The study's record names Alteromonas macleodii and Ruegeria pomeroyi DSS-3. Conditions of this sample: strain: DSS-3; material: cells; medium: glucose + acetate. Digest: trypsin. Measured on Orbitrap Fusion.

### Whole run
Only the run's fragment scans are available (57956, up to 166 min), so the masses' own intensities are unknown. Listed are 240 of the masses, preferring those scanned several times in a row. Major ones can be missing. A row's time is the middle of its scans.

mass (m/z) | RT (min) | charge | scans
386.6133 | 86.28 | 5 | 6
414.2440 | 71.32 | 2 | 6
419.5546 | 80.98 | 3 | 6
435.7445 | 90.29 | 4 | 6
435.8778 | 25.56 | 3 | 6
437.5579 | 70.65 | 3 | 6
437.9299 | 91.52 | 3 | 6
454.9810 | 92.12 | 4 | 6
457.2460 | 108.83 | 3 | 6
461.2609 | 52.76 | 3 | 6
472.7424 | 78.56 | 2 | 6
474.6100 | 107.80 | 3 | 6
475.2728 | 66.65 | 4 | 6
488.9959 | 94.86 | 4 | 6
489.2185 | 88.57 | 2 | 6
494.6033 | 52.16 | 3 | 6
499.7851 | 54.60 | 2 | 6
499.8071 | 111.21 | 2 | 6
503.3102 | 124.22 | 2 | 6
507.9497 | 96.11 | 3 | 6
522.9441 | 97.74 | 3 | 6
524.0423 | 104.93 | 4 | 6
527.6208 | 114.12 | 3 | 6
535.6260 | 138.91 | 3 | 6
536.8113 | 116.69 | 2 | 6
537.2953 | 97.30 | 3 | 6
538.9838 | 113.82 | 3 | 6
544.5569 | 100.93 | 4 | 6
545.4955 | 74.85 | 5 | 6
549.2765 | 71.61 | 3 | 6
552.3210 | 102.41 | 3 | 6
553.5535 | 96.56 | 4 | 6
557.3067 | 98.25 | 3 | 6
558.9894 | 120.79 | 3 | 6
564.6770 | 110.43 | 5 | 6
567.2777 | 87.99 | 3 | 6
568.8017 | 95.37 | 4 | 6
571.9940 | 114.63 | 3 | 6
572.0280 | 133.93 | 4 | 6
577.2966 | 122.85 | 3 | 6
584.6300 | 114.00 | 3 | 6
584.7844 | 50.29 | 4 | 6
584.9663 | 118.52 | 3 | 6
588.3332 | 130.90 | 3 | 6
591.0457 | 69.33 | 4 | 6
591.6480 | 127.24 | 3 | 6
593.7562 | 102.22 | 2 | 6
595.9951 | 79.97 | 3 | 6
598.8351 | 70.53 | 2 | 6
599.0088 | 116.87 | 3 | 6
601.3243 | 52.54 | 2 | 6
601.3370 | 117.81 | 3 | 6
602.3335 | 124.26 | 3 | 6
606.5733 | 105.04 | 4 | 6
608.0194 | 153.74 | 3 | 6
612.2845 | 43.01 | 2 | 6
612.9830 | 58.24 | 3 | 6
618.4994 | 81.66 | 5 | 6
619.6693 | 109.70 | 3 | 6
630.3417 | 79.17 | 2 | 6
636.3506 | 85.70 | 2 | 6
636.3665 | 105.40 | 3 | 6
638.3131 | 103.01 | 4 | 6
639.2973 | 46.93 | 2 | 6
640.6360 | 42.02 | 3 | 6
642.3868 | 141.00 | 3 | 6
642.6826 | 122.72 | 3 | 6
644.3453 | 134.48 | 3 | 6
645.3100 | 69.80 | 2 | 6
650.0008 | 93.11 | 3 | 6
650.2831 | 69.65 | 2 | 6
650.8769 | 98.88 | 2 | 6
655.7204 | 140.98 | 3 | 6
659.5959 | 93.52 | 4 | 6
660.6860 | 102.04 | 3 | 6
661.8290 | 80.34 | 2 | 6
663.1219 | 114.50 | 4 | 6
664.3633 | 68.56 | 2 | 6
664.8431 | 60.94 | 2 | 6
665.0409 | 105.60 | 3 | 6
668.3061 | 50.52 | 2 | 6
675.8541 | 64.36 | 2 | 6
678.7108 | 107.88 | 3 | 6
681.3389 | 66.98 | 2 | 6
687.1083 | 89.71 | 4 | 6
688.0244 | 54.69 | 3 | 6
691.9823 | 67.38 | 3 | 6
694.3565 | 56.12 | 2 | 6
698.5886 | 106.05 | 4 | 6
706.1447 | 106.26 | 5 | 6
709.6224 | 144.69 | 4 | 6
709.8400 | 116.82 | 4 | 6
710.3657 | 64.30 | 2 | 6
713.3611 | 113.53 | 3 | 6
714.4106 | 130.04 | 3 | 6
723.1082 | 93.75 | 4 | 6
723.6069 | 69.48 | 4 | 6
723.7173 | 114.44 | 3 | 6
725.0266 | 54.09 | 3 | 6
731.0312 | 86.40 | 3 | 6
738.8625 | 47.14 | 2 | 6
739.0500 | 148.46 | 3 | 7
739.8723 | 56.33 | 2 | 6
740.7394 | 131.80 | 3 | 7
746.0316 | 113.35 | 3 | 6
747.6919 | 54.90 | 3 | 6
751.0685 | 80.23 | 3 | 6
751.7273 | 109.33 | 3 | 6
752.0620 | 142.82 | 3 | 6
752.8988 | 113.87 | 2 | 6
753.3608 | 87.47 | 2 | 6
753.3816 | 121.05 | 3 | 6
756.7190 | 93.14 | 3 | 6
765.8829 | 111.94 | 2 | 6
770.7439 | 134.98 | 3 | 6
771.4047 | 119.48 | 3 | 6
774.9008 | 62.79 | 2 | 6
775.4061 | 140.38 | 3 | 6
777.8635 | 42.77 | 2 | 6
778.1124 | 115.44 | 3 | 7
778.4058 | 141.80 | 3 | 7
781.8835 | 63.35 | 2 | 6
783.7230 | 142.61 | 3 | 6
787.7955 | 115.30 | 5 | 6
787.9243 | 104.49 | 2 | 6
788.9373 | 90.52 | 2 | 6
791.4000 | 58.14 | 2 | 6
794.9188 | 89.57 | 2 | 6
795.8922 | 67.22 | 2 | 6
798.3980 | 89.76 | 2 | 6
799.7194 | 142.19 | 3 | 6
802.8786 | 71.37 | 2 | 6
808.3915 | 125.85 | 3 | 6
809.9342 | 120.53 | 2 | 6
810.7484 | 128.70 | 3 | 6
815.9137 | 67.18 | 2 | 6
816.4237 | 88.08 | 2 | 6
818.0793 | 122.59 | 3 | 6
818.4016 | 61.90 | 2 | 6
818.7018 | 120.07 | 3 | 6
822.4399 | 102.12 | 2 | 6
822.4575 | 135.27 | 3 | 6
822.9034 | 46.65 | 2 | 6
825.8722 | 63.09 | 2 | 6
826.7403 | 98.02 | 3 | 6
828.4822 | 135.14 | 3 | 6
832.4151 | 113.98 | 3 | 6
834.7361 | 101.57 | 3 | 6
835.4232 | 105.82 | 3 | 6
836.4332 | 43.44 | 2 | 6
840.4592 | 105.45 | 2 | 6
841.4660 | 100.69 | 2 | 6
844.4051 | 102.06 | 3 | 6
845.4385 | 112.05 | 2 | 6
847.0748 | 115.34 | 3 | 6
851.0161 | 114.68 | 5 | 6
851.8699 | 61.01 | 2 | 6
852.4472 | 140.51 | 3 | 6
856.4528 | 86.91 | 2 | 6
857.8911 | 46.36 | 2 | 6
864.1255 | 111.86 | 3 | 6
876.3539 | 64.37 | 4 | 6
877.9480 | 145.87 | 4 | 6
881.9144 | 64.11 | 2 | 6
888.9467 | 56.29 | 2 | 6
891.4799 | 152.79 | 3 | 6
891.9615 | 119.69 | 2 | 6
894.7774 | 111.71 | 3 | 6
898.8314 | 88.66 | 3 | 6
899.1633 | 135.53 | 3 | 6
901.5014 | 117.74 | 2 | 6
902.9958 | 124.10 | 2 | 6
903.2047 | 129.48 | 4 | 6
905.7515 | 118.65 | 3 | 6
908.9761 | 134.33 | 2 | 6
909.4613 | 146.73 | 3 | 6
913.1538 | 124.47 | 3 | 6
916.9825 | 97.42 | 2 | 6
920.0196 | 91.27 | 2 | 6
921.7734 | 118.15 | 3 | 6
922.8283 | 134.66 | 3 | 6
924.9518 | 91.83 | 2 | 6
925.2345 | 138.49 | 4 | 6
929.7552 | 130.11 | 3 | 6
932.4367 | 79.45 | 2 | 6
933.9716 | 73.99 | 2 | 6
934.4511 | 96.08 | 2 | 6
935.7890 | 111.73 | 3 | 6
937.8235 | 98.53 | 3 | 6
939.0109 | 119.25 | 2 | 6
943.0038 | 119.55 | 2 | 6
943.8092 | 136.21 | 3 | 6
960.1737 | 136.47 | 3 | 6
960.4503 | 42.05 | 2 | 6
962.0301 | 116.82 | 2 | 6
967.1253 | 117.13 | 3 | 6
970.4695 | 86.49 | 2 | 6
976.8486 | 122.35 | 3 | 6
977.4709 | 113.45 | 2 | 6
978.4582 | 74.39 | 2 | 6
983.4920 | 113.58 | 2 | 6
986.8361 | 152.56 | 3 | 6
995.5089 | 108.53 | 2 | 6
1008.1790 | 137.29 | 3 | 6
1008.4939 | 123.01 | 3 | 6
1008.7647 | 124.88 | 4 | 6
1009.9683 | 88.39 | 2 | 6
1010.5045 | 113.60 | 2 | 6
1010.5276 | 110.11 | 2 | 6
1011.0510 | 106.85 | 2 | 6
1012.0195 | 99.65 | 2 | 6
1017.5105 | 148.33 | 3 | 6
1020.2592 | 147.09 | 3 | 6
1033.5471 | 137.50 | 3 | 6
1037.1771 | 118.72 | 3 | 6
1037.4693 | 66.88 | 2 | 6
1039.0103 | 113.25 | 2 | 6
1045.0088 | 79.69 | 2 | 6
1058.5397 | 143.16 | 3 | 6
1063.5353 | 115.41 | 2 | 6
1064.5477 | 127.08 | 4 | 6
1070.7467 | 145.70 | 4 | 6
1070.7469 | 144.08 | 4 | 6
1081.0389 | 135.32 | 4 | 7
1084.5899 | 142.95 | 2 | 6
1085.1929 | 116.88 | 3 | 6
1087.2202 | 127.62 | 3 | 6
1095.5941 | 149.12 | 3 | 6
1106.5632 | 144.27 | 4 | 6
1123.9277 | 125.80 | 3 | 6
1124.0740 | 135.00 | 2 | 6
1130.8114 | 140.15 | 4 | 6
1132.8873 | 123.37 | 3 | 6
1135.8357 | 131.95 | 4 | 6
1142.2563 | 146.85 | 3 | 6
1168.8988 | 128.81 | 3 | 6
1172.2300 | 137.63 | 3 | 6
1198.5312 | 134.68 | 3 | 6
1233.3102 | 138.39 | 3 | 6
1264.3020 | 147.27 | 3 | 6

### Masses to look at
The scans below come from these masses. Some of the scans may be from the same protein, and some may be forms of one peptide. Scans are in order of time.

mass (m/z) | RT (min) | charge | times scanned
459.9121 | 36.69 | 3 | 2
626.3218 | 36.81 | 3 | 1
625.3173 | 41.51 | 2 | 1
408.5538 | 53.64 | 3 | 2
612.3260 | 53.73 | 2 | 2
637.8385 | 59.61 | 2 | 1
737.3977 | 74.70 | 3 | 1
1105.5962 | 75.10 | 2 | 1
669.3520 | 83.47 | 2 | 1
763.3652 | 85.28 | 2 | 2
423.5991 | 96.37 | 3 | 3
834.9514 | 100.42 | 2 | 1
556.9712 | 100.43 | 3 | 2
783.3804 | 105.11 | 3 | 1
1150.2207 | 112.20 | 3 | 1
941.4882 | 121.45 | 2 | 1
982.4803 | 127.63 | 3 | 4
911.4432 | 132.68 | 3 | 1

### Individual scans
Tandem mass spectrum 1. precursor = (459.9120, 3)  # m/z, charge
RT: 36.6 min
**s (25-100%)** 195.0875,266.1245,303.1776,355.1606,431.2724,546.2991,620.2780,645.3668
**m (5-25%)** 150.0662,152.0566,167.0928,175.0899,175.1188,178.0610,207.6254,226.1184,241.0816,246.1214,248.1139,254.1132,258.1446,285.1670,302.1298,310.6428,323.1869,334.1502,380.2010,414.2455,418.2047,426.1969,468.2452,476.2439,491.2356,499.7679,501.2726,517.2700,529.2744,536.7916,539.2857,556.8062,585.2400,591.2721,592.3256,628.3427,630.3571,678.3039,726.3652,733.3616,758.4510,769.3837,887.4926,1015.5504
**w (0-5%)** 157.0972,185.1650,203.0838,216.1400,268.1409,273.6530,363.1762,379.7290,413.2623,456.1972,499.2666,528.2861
Matched peaks:
431.2724	y3
216.1400	y3 2+
546.2991	y4
273.6530	y4 2+
645.3668	y5
323.1869	y5 2+
758.4510	y6
379.7290	y6 2+
887.4926	y7
1015.5504	y8
556.8062	y9 2+
592.3256	y10 2+
195.0875	b2
266.1245	b3
363.1762	b4
491.2356	b5
246.1214	b5 2+
620.2780	b6
310.6428	b6 2+
733.3616	b7
413.2623	y3-H2O
414.2455	y3-NH3
207.6254	y3-NH3 2+
528.2861	y4-H2O
529.2744	y4-NH3
628.3427	y5-NH3
499.7679	y8-NH3 2+
248.1139	b3-H2O
302.1298	b6-NH3 2+
167.0928	a2
226.1184	internal PQ
285.1670	internal QR
355.1606	internal PQE
426.1969	internal APQE
468.2452	internal PQEL
Likeliest peptide: GHAPQELVDQRK (0.99)
Source protein: Multidrug resistance protein MdtA-like barrel-sandwich hybrid domain-containing protein (SPO0111, Q5LWQ4)

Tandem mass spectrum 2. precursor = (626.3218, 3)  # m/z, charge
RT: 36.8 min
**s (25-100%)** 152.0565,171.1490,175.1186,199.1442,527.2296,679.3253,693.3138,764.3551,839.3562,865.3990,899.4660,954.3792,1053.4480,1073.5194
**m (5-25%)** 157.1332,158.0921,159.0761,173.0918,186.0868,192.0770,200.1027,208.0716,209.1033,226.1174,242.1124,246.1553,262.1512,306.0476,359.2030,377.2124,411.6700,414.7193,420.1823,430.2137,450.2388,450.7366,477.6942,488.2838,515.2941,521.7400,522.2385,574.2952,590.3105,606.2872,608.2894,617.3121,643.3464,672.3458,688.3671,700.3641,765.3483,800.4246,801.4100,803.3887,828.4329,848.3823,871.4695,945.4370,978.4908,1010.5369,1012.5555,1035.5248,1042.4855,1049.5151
Matched peaks:
175.1186	y1
377.2124	y3
606.2872	y5
693.3138	y6
764.3551	y7
865.3990	y8
978.4908	y9
1049.5151	y10
515.2941	b5
643.3464	b6
700.3641	b7
828.4329	b8
414.7193	b8 2+
899.4660	b9
450.2388	b9 2+
1012.5555	b10
801.4100	b16 2+
158.0921	y1-NH3
359.2030	y3-H2O
848.3823	y8-NH3
871.4695	a9
450.7366	b9 2+ iso1
Likeliest peptide: VRTASQGQAITASNDTTR (0.99)
Source protein: Lipoprotein, putative (SPO3433, Q5LMX9)

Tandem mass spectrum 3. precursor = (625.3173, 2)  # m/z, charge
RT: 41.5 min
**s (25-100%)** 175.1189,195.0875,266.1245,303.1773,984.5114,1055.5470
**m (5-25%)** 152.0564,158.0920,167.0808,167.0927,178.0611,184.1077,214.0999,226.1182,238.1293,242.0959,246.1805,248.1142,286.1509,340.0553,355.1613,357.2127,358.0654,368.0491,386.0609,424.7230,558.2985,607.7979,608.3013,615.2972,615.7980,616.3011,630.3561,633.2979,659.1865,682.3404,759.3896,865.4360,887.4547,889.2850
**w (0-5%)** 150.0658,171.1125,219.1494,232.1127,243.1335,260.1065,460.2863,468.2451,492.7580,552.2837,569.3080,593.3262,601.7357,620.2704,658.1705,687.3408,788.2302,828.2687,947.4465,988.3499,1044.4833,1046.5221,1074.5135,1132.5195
Compared with scan 1, the neutral mass is about 128.09 Da lighter. Recurring here: that scan's b2 and b3. Shifted by that mass, divided by the ion's charge: that scan's y3 to 303.1773 (y2 here), y6 to 630.3561 (y5 here), y8 to 887.4547 (y7 here), y9 2+ to 492.7580 (y8 2+ here).
Matched peaks:
175.1189	y1
303.1773	y2
630.3561	y5
887.4547	y7
984.5114	y8
492.7580	y8 2+
1055.5470	y9
195.0875	b2
266.1245	b3
158.0920	y1-NH3
286.1509	y2-NH3
248.1142	b3-H2O
167.0927	a2
238.1293	a3
226.1182	internal PQ
243.1335	internal EL
355.1613	internal PQE
468.2451	internal PQEL
682.3404	internal PQELVD
Likeliest peptide: GHAPQELVDQR (0.99)
Source protein: Multidrug resistance protein MdtA-like barrel-sandwich hybrid domain-containing protein (SPO0111, Q5LWQ4)

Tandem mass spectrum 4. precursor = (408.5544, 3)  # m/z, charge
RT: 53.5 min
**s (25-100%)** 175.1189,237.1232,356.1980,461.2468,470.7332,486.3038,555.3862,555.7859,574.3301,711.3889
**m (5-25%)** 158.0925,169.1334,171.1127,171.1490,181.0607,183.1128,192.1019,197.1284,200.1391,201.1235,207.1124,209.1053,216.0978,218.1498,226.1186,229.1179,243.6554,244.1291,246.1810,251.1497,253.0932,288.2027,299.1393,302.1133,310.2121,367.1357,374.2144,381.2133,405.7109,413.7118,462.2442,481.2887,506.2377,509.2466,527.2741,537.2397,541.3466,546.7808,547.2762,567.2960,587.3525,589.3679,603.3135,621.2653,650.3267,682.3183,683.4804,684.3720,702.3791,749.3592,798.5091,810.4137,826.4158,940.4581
Matched peaks:
175.1189	y1
374.2144	y3
461.2468	y4
574.3301	y5
711.3889	y6
356.1980	y6 2+
826.4158	y7
413.7118	y7 2+
940.4581	y8
470.7332	y8 2+
527.2741	y9 2+
555.7859	y10 2+
171.1127	b2
650.3267	b6
158.0925	y1-NH3
546.7808	y10-H2O 2+
547.2762	y10-NH3 2+
381.2133	b4-NH3
183.1128	internal LS-H2O
201.1235	internal LS
251.1497	internal HL
253.0932	internal DH
367.1357	internal NDH
Likeliest peptide: LGLNDHLSAQR (0.99)
Source protein: Fe-S metabolism associated family protein (SPO2165, Q5LRG3)

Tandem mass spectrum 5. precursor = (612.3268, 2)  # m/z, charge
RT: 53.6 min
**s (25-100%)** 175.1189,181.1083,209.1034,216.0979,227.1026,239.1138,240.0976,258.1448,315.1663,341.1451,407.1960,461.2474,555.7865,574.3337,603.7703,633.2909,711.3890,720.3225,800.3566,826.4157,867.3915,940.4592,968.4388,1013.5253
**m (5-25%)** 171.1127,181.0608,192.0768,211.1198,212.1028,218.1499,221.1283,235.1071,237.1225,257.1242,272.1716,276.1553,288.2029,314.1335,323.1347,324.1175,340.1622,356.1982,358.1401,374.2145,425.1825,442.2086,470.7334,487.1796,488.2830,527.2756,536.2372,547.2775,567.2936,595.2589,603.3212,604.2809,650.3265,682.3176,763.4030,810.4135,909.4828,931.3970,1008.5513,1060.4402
The same neutral mass as scan 4, in a different charge state and at about the same time. Shared peaks include that scan's y5, y6, y6 2+, y7, y8, y8 2+, y9 2+ and y10 2+.
Matched peaks:
175.1189	y1
374.2145	y3
461.2474	y4
574.3337	y5
711.3890	y6
356.1982	y6 2+
826.4157	y7
940.4592	y8
470.7334	y8 2+
527.2756	y9 2+
555.7865	y10 2+
171.1127	b2
650.3265	b6
763.4030	b7
547.2775	y10-NH3 2+
603.3212	precursor-H2O 2+
Likeliest peptide: LGLNDHLSAQR (0.99)
Source protein: Fe-S metabolism associated family protein (SPO2165, Q5LRG3)
Apparently also in the isolation window: SQVVKDWYAK (2+), giving b2 216.0979, y2 218.1499, b3 315.1663, y4 567.2936, y5 682.3176, y6 810.4135, y7 909.4828, y8 1008.5513

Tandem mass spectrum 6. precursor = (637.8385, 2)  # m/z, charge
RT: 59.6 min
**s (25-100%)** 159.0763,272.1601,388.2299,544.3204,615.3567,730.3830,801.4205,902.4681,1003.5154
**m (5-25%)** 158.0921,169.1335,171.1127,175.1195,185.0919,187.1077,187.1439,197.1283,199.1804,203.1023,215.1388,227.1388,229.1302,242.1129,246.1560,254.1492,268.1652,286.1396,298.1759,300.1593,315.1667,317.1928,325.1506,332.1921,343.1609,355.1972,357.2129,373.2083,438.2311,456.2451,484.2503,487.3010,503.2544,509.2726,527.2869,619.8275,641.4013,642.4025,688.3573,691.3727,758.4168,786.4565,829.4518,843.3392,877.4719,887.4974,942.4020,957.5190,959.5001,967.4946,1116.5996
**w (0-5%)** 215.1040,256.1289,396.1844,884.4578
Matched peaks:
175.1195	y1
246.1560	y2
317.1928	y3
388.2299	y4
487.3010	y5
544.3204	y6
615.3567	y7
730.3830	y8
801.4205	y9
902.4681	y10
1003.5154	y11
1116.5996	y12
159.0763	b2
272.1601	b3
373.2083	b4
158.0921	y1-NH3
229.1302	y2-NH3
884.4578	y10-H2O
254.1492	b3-H2O
355.1972	b4-H2O
456.2451	b5-H2O
527.2869	b6-H2O
171.1127	internal VA
185.0919	internal TT-H2O
187.1439	internal LT-CO
197.1283	internal LT-H2O
203.1023	internal TT
215.1388	internal LT
343.1609	internal DAGV
Likeliest peptide: SALTTADAGVAAAR (0.99)
Source protein: Multidrug resistance protein MdtA-like barrel-sandwich hybrid domain-containing protein (SPO0111, Q5LWQ4)

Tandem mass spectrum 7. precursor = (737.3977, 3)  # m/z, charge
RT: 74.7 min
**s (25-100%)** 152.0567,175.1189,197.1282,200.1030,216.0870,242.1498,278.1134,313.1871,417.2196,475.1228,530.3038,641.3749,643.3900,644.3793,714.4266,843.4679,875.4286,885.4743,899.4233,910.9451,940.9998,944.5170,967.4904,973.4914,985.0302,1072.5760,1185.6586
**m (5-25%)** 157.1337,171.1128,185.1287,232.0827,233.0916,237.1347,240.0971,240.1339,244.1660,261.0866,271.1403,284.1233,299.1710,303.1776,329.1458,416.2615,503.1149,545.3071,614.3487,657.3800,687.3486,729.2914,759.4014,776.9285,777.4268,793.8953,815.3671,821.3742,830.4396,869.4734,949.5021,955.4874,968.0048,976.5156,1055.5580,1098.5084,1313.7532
Matched peaks:
175.1189	y1
303.1776	y2
417.2196	y3
530.3038	y4
643.3900	y5
714.4266	y6
843.4679	y7
944.5170	y8
1072.5760	y9
1185.6586	y10
1313.7532	y11
657.3800	y11 2+
885.4743	y15 2+
949.5021	y16 2+
985.0302	y17 2+
242.1498	b3
313.1871	b4
776.9285	y13-NH3 2+
940.9998	y16-NH3 2+
976.5156	y17-NH3 2+
157.1337	internal AL-CO
171.1128	internal AV
185.1287	internal AL
200.1030	internal AQ
271.1403	internal AQA
299.1710	internal VAQ
329.1458	internal QAE
777.4268	y13-NH3 2+ iso1
Likeliest peptide: AAVAQAEQQKLQTEALLNQR (0.99)
Source protein: Multidrug resistance protein MdtA-like barrel-sandwich hybrid domain-containing protein (SPO0111, Q5LWQ4)

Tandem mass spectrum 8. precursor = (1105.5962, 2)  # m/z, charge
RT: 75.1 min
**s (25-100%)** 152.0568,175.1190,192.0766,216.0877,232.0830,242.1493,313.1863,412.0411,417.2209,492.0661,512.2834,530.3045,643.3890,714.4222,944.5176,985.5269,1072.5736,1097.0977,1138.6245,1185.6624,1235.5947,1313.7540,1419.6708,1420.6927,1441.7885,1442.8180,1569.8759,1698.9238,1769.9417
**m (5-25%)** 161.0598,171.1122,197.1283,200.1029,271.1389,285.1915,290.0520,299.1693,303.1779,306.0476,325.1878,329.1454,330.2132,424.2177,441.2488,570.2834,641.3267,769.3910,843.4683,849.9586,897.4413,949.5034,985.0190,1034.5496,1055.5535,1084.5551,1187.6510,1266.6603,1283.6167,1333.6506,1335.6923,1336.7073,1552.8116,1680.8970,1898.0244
Same neutral mass as scan 7, at another charge and at about the same time. Shared peaks include scan 7's y6, y7, y8, y9, y10, y11, y16 2+ and y17 2+.
Matched peaks:
175.1190	y1
303.1779	y2
417.2209	y3
530.3045	y4
643.3890	y5
714.4222	y6
843.4683	y7
944.5176	y8
1072.5736	y9
1185.6624	y10
1313.7540	y11
1441.7885	y12
1569.8759	y13
1698.9238	y14
849.9586	y14 2+
1769.9417	y15
1898.0244	y16
949.5034	y16 2+
985.0190	y17 2+
1034.5496	y18 2+
242.1493	b3
313.1863	b4
441.2488	b5
512.2834	b6
641.3267	b7
769.3910	b8
897.4413	b9
1138.6245	b11
1266.6603	b12
1680.8970	b16
1055.5535	y9-NH3
424.2177	b5-NH3
285.1915	a4
1097.0977	precursor-NH3 2+
171.1122	internal AV
200.1029	internal AQ
271.1389	internal AQA
299.1693	internal VAQ
329.1454	internal QAE
985.5269	y17 2+ iso1
Likeliest peptide: AAVAQAEQQKLQTEALLNQR (0.99)
Source protein: Multidrug resistance protein MdtA-like barrel-sandwich hybrid domain-containing protein (SPO0111, Q5LWQ4)

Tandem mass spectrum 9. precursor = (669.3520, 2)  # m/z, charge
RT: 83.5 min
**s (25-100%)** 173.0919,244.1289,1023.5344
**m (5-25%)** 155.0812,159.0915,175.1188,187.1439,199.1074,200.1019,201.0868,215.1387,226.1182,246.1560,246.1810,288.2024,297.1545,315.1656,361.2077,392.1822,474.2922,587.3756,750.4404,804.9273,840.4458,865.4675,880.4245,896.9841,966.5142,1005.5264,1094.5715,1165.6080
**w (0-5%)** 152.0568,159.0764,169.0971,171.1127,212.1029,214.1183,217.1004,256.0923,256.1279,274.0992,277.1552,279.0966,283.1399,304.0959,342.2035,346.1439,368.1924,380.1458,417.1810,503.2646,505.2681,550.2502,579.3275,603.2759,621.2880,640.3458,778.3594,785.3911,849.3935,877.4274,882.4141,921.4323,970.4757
Matched peaks:
246.1810	y2
361.2077	y3
474.2922	y4
587.3756	y5
750.4404	y6
865.4675	y7
966.5142	y8
1023.5344	y9
1094.5715	y10
1165.6080	y11
173.0919	b2
244.1289	b3
315.1656	b4
1005.5264	y9-H2O
503.2646	y9-H2O 2+
155.0812	b2-H2O
226.1182	b3-H2O
297.1545	b4-H2O
159.0764	internal GT
200.1019	internal AAG
214.1183	internal AAA
277.1552	internal YL
279.0966	internal DY
342.2035	internal LLD
380.1458	internal TDY
392.1822	internal DYL
505.2681	internal DYLL
Likeliest peptide: TAAAGTDYLLDVK (0.99)
Source protein: Lipoprotein, putative (SPO3433, Q5LMX9)

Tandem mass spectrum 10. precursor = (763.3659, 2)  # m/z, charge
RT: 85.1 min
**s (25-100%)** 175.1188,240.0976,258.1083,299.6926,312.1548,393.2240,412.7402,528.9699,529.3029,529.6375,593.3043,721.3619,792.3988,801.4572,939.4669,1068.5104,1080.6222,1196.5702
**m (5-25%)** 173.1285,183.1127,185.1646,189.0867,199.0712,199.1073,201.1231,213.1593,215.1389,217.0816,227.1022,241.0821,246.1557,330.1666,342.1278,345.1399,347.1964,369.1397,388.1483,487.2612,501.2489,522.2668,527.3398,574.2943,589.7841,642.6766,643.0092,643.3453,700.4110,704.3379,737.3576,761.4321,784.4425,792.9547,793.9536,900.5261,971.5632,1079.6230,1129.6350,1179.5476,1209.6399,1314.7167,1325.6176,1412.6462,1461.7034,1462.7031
Matched peaks:
175.1188	y1
246.1557	y2
393.2240	y3
522.2668	y4
593.3043	y5
721.3619	y6
792.3988	y7
939.4669	y8
1068.5104	y9
1196.5702	y10
1325.6176	y11
1412.6462	y12
201.1231	b2
330.1666	b3
704.3379	y6-NH3
1179.5476	y10-NH3
589.7841	y10-H2O 2+
183.1127	b2-H2O
312.1548	b3-H2O
173.1285	a2
189.0867	internal SE-CO
199.0712	internal SE-H2O
217.0816	internal SE
240.0976	internal EQ-H2O
258.1083	internal EQ
345.1399	internal SEQ
Likeliest peptide: LSEQEFAQAEFAR (0.99)
Source protein: Multidrug resistance protein MdtA-like barrel-sandwich hybrid domain-containing protein (SPO0111, Q5LWQ4)

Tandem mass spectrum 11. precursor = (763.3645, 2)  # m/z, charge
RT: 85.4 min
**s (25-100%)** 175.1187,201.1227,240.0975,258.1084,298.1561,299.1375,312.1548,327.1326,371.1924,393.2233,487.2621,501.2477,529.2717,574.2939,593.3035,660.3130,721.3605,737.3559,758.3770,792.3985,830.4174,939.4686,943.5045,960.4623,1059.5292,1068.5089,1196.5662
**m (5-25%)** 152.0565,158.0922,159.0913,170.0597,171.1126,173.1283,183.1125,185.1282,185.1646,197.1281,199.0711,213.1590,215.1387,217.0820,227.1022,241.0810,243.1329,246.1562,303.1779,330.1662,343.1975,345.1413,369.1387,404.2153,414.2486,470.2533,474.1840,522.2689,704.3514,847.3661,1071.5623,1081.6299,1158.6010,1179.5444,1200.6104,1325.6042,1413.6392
Same precursor as scan 10 and at about the same time. The peaks in common include that scan's y4, y5, y6, y7, y8, y9, y10 and y11.
Matched peaks:
175.1187	y1
246.1562	y2
393.2233	y3
522.2689	y4
593.3035	y5
721.3605	y6
792.3985	y7
939.4686	y8
1068.5089	y9
1196.5662	y10
1325.6042	y11
201.1227	b2
330.1662	b3
158.0922	y1-NH3
1179.5444	y10-NH3
183.1125	b2-H2O
312.1548	b3-H2O
173.1283	a2
345.1413	internal SEQ
474.1840	internal SEQE
Likeliest peptide: LSEQEFAQAEFAR (0.99)
Source protein: Multidrug resistance protein MdtA-like barrel-sandwich hybrid domain-containing protein (SPO0111, Q5LWQ4)

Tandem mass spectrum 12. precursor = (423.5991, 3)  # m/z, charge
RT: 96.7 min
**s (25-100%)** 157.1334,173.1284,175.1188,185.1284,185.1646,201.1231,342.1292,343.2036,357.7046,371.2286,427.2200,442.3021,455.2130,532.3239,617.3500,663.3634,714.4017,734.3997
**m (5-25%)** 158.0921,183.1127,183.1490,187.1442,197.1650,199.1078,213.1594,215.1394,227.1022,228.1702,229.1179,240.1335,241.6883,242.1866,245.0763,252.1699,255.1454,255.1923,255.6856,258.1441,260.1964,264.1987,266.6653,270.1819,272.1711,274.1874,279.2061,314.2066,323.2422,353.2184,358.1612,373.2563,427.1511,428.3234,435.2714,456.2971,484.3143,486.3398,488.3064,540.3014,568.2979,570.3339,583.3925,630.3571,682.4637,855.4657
Matched peaks:
260.1964	y2
187.1442	y3 2+
488.3064	y4
617.3500	y5
714.4017	y6
357.7046	y6 2+
228.1702	b2
442.3021	b4
242.1866	y2-H2O
323.2422	b3-H2O
Likeliest peptide: VKLTIPEDLLK (0.99)
Source protein: Multidrug resistance protein MdtA-like barrel-sandwich hybrid domain-containing protein (SPO0111, Q5LWQ4)
Apparently also in the isolation window: LAMPFLR (2+), giving y1 175.1188, b2 185.1284, y3 435.2714, y4 532.3239, y5 663.3634, y6 734.3997

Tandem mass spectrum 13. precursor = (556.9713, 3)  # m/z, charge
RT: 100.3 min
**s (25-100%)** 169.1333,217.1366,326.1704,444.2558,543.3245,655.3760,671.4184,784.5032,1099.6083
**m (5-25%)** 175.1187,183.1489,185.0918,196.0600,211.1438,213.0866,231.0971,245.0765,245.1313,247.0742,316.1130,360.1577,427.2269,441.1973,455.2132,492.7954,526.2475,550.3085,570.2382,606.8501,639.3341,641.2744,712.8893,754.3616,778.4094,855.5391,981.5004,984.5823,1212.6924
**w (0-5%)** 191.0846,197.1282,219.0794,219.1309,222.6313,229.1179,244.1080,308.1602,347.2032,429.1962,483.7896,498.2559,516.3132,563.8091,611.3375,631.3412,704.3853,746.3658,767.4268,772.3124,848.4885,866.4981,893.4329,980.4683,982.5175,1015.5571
Matched peaks:
175.1187	y1
347.2032	y3
444.2558	y4
222.6313	y4 2+
543.3245	y5
671.4184	y6
784.5032	y7
855.5391	y8
984.5823	y9
492.7954	y9 2+
1099.6083	y10
550.3085	y10 2+
1212.6924	y11
606.8501	y11 2+
655.3760	y12 2+
712.8893	y13 2+
778.4094	y14 2+
245.1313	b2
360.1577	b3
427.2269	y4-NH3
483.7896	y9-H2O 2+
980.4683	b9-H2O
217.1366	a2
169.1333	internal VP-CO
183.1489	internal PL-CO
185.0918	internal DP-CO
197.1282	internal VP
211.1438	internal PL
213.0866	internal DP
219.0794	internal MD-CO
229.1179	internal LD
245.0765	internal DE
247.0742	internal MD
316.1130	internal DEA
326.1704	internal DPL
429.1962	internal LDEA
441.1973	internal DPLD
455.2132	internal PLDE
526.2475	internal PLDEA
639.3341	internal PLDEAL
Likeliest peptide: LMDPLDEALKVPATR (0.99)
Source protein: Fe-S metabolism associated family protein (SPO2165, Q5LRG3)

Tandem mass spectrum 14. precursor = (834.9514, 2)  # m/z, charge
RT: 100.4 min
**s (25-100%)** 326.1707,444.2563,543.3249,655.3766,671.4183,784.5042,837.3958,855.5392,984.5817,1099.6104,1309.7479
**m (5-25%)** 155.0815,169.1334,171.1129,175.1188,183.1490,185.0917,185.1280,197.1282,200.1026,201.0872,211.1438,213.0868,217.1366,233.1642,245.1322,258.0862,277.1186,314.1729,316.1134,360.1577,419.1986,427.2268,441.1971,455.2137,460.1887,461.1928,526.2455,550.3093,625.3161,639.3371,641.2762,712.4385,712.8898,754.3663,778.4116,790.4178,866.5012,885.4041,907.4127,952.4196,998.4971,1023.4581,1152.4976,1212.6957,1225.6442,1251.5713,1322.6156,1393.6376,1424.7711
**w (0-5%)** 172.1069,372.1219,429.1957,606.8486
Same neutral mass as scan 13, at another charge and at about the same time. Recurring here: that scan's y9, y10, y10 2+, y11, y11 2+, y12 2+, y13 2+ and y14 2+.
Matched peaks:
175.1188	y1
444.2563	y4
543.3249	y5
671.4183	y6
784.5042	y7
855.5392	y8
984.5817	y9
1099.6104	y10
550.3093	y10 2+
1212.6957	y11
606.8486	y11 2+
1309.7479	y12
655.3766	y12 2+
1424.7711	y13
712.8898	y13 2+
778.4116	y14 2+
245.1322	b2
360.1577	b3
885.4041	b8
1225.6442	b11
427.2268	y4-NH3
217.1366	a2
169.1334	internal VP-CO
183.1490	internal PL-CO
185.0917	internal DP-CO
185.1280	internal AL
197.1282	internal VP
201.0872	internal EA
211.1438	internal PL
213.0868	internal DP
314.1729	internal EAL
316.1134	internal DEA
326.1707	internal DPL
429.1957	internal LDEA
441.1971	internal DPLD
455.2137	internal PLDE
639.3371	internal PLDEAL
Likeliest peptide: LMDPLDEALKVPATR (0.99)
Source protein: Fe-S metabolism associated family protein (SPO2165, Q5LRG3)
Apparently also in the isolation window: QASNAGPVAELAAAVEADPDNHQAR (3+), giving b2 200.1026, y5 625.3161, y7 837.3958, y8 952.4196, y9 1023.4581, y10 1152.4976, y11 1251.5713, y12 1322.6156, y13 1393.6376

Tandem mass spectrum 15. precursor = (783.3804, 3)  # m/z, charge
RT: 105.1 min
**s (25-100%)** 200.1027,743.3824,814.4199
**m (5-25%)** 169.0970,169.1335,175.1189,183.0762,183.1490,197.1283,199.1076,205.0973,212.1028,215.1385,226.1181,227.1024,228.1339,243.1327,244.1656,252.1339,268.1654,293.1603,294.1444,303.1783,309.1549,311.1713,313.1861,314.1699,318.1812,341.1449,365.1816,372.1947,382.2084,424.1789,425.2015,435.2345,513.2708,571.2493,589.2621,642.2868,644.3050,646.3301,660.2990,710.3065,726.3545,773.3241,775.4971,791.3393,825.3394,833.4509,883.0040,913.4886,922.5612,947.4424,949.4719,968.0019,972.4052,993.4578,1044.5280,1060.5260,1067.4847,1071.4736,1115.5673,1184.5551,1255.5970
Matched peaks: none made
Likeliest peptide: unknown
Some peaks fit a peptide that may have been co-isolated: AQIEAMPEGGTFAMVAPPNPYR (3+), giving y1 175.1189, b2 200.1027, b3 313.1861, y3 435.2345, b5 513.2708, b6 644.3050, y5 646.3301, y6 743.3824, y7 814.4199, y8 913.4886, y9 1044.5280, y10 1115.5673

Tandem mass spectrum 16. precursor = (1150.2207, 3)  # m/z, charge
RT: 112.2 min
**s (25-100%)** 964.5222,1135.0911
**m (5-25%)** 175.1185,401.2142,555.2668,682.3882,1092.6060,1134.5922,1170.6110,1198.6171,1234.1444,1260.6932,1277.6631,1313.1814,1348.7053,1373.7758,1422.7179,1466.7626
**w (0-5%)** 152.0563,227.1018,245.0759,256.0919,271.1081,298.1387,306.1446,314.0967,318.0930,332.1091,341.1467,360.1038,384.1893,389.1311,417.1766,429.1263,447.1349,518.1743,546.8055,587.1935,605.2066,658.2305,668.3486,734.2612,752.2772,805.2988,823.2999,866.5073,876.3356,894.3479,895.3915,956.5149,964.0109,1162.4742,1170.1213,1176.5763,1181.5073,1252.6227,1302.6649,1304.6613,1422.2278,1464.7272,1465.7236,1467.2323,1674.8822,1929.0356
Matched peaks: none made
Likeliest peptide: no peptide assigned
Some peaks fit a peptide that may have been co-isolated: ASDDESFAASAGAPQDPRWDLPAPEALPALPER (3+), giving y1 175.1185, b4 389.1311, y3 401.2142, b5 518.1743, b6 605.2066, y6 682.3882, b7 752.2772, y8 866.5073, b9 894.3479, y10 1092.6060, y12 1260.6932, y13 1373.7758, y15 1674.8822

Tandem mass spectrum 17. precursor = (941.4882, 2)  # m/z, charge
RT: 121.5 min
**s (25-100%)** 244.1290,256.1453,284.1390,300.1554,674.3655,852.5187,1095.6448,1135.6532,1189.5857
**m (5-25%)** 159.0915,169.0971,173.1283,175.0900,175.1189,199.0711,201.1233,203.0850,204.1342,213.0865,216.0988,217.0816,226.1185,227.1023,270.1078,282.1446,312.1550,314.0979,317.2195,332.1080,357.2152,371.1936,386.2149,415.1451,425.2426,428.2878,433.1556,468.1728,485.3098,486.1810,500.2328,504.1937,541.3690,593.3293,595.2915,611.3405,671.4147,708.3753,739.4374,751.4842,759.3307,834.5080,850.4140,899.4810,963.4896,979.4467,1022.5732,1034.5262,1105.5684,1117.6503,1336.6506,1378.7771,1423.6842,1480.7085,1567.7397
Matched peaks:
244.1290	y2
357.2152	y3
485.3098	y4
671.4147	y6
1095.6448	y10
1378.7771	y12
217.0816	b2
332.1080	b3
433.1556	b4
504.1937	b5
226.1185	y2-H2O
227.1023	y2-NH3
199.0711	b2-H2O
314.0979	b3-H2O
415.1451	b4-H2O
486.1810	b5-H2O
312.1550	internal PDV
425.2426	internal PDVL
428.2878	internal LSVK
595.2915	internal PWPDV
611.3405	internal PDVLSV
708.3753	internal PWPDVL
159.0915	imm W
Likeliest peptide: TDDTAPWPDVLSVKLPQ (0.90)
Source protein: Multidrug resistance protein MdtA-like barrel-sandwich hybrid domain-containing protein (SPO0111, Q5LWQ4)
Apparently also in the isolation window: AMISGSFPLEQAEEAFR (2+), giving y1 175.1189, b2 203.0850, y8 979.4467, y10 1189.5857, y11 1336.6506, y12 1423.6842, y13 1480.7085, y14 1567.7397

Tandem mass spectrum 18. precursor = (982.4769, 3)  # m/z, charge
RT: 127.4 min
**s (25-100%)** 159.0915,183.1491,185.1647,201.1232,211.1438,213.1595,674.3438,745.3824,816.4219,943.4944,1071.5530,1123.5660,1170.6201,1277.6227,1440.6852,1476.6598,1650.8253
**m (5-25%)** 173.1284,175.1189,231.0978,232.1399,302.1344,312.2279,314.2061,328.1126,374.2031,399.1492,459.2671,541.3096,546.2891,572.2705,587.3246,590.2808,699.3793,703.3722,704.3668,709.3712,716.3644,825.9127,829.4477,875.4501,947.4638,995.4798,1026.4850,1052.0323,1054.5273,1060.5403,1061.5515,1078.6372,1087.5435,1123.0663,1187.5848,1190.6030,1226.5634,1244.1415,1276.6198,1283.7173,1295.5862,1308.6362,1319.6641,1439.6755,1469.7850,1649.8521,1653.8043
Matched peaks:
175.1189	y1
232.1399	y2
459.2671	y4
587.3246	y5
716.3644	y6
829.4477	y7
943.4944	y8
1071.5530	y9
1170.6201	y10
1469.7850	y12
541.3096	b5
699.3793	b7
1026.4850	b10
1226.5634	b12
1476.6598	b14
1054.5273	y9-NH3
1295.5862	b13-H2O
328.1126	internal PDD
399.1492	internal APDD
159.0915	imm W
Likeliest peptide: GRVEVSAPDDAESYWLVQNLEQNLGR (0.90)
Source protein: Lipoprotein, putative (SPO3433, Q5LMX9)
Apparently also in the isolation window: IVVPLYSELMAAGAGDNIK (2+), giving b2 213.1595, b3 312.2279, y5 546.2891, y7 674.3438, y8 745.3824, y9 816.4219, y10 947.4638, y11 1060.5403, y13 1276.6198, y14 1439.6755

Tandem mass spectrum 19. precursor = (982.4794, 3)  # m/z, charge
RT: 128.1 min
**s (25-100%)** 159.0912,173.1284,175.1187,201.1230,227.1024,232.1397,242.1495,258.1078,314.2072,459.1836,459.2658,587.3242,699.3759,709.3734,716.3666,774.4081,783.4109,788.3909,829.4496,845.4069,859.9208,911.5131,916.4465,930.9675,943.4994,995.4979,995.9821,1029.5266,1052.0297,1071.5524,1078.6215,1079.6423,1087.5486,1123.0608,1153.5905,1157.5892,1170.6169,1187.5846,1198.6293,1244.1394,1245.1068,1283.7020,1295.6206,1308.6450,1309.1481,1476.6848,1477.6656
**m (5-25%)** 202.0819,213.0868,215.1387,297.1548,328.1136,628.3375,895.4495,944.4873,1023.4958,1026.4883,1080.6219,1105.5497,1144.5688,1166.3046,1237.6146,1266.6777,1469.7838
The same precursor as scan 18. Shared peaks include scan 18's y4, y5, y6, y7, y8, y9, y10 and y12.
Matched peaks:
175.1187	y1
232.1397	y2
459.2658	y4
587.3242	y5
716.3666	y6
829.4496	y7
943.4994	y8
1071.5524	y9
1170.6169	y10
1283.7020	y11
1469.7838	y12
628.3375	b6
699.3759	b7
1026.4883	b10
1153.5905	y10-NH3
1266.6777	y11-NH3
916.4465	y15-NH3 2+
328.1136	internal PDD
159.0912	imm W
Likeliest peptide: GRVEVSAPDDAESYWLVQNLEQNLGR (0.99)
Source protein: Lipoprotein, putative (SPO3433, Q5LMX9)

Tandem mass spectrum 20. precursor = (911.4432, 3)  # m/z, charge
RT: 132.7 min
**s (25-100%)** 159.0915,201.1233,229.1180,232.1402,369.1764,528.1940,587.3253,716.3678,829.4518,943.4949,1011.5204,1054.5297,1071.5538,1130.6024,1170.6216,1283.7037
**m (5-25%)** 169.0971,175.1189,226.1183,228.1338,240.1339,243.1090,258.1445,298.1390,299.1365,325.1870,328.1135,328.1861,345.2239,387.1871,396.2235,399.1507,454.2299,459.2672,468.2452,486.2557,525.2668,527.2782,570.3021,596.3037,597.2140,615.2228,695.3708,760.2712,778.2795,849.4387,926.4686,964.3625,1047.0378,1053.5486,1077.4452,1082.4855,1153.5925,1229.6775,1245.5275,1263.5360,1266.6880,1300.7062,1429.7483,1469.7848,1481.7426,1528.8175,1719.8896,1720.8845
Compared with scan 18, this peptide measures about 213.10 Da lighter. Shared peaks include scan 18's y4, y5, y6, y7, y8, y9, y10 and y12. Shifted by that mass: that scan's b14 to 1263.5360 (b12 here).
Matched peaks:
175.1189	y1
232.1402	y2
345.2239	y3
459.2672	y4
587.3253	y5
716.3678	y6
829.4518	y7
943.4949	y8
1071.5538	y9
1170.6216	y10
1283.7037	y11
1469.7848	y12
1719.8896	y14
229.1180	b2
328.1861	b3
486.2557	b5
1263.5360	b12
570.3021	y5-NH3
926.4686	y8-NH3
1053.5486	y9-H2O
1054.5297	y9-NH3
527.2782	y9-H2O 2+
1153.5925	y10-NH3
1266.6880	y11-NH3
468.2452	b5-H2O
1245.5275	b12-H2O
201.1233	a2
169.0971	internal AP
228.1338	internal VQ
240.1339	internal VSA-H2O
243.1090	internal QN
258.1445	internal VSA
328.1135	internal PDD
387.1871	internal EVSA
399.1507	internal APDD
528.1940	internal PDDAE
615.2228	internal PDDAES
159.0915	imm W
1720.8845	y14 iso1
Likeliest peptide: VEVSAPDDAESYWLVQNLEQNLGR (0.99)
Source protein: Lipoprotein, putative (SPO3433, Q5LMX9)

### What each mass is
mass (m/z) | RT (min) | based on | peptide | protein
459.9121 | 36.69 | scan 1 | GHAPQELVDQRK | Multidrug resistance protein MdtA-like barrel-sandwich hybrid domain-containing protein (Q5LWQ4)
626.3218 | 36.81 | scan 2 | VRTASQGQAITASNDTTR | Lipoprotein, putative (Q5LMX9)
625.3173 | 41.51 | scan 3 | GHAPQELVDQR | Multidrug resistance protein MdtA-like barrel-sandwich hybrid domain-containing protein (Q5LWQ4)
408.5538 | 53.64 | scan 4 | LGLNDHLSAQR | Fe-S metabolism associated family protein (Q5LRG3)
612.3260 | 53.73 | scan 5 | LGLNDHLSAQR | Fe-S metabolism associated family protein (Q5LRG3)
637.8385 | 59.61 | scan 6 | SALTTADAGVAAAR | Multidrug resistance protein MdtA-like barrel-sandwich hybrid domain-containing protein (Q5LWQ4)
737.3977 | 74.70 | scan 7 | AAVAQAEQQKLQTEALLNQR | Multidrug resistance protein MdtA-like barrel-sandwich hybrid domain-containing protein (Q5LWQ4)
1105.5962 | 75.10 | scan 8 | AAVAQAEQQKLQTEALLNQR | Multidrug resistance protein MdtA-like barrel-sandwich hybrid domain-containing protein (Q5LWQ4)
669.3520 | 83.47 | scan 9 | TAAAGTDYLLDVK | Lipoprotein, putative (Q5LMX9)
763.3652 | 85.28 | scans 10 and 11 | LSEQEFAQAEFAR | Multidrug resistance protein MdtA-like barrel-sandwich hybrid domain-containing protein (Q5LWQ4)
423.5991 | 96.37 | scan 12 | VKLTIPEDLLK | Multidrug resistance protein MdtA-like barrel-sandwich hybrid domain-containing protein (Q5LWQ4)
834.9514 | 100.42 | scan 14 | LMDPLDEALKVPATR | Fe-S metabolism associated family protein (Q5LRG3)
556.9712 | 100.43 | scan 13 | LMDPLDEALKVPATR | Fe-S metabolism associated family protein (Q5LRG3)
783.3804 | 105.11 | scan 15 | unknown | -
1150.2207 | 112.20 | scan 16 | unknown | -
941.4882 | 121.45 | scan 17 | TDDTAPWPDVLSVKLPQ | Multidrug resistance protein MdtA-like barrel-sandwich hybrid domain-containing protein (Q5LWQ4)
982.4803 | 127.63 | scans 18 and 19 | GRVEVSAPDDAESYWLVQNLEQNLGR | Lipoprotein, putative (Q5LMX9)
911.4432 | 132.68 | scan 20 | VEVSAPDDAESYWLVQNLEQNLGR | Lipoprotein, putative (Q5LMX9)

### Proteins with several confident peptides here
- Scans 1, 3, 6, 7, 8, 10, 11, 12 and 17: 7 peptides of Multidrug resistance protein MdtA-like barrel-sandwich hybrid domain-containing protein (SPO0111, Q5LWQ4). These scans cover residues 119-151, 159-184, 310-320 and 338-354 of its 354 residues.
- Scans 2, 9, 18, 19 and 20: 4 peptides of Lipoprotein, putative (SPO3433, Q5LMX9). These scans cover residues 36-92 of its 163 residues.
- Scans 4, 5, 13 and 14: 2 peptides of Fe-S metabolism associated family protein (SPO2165, Q5LRG3). These scans cover residues 32-46 and 107-117 of its 136 residues.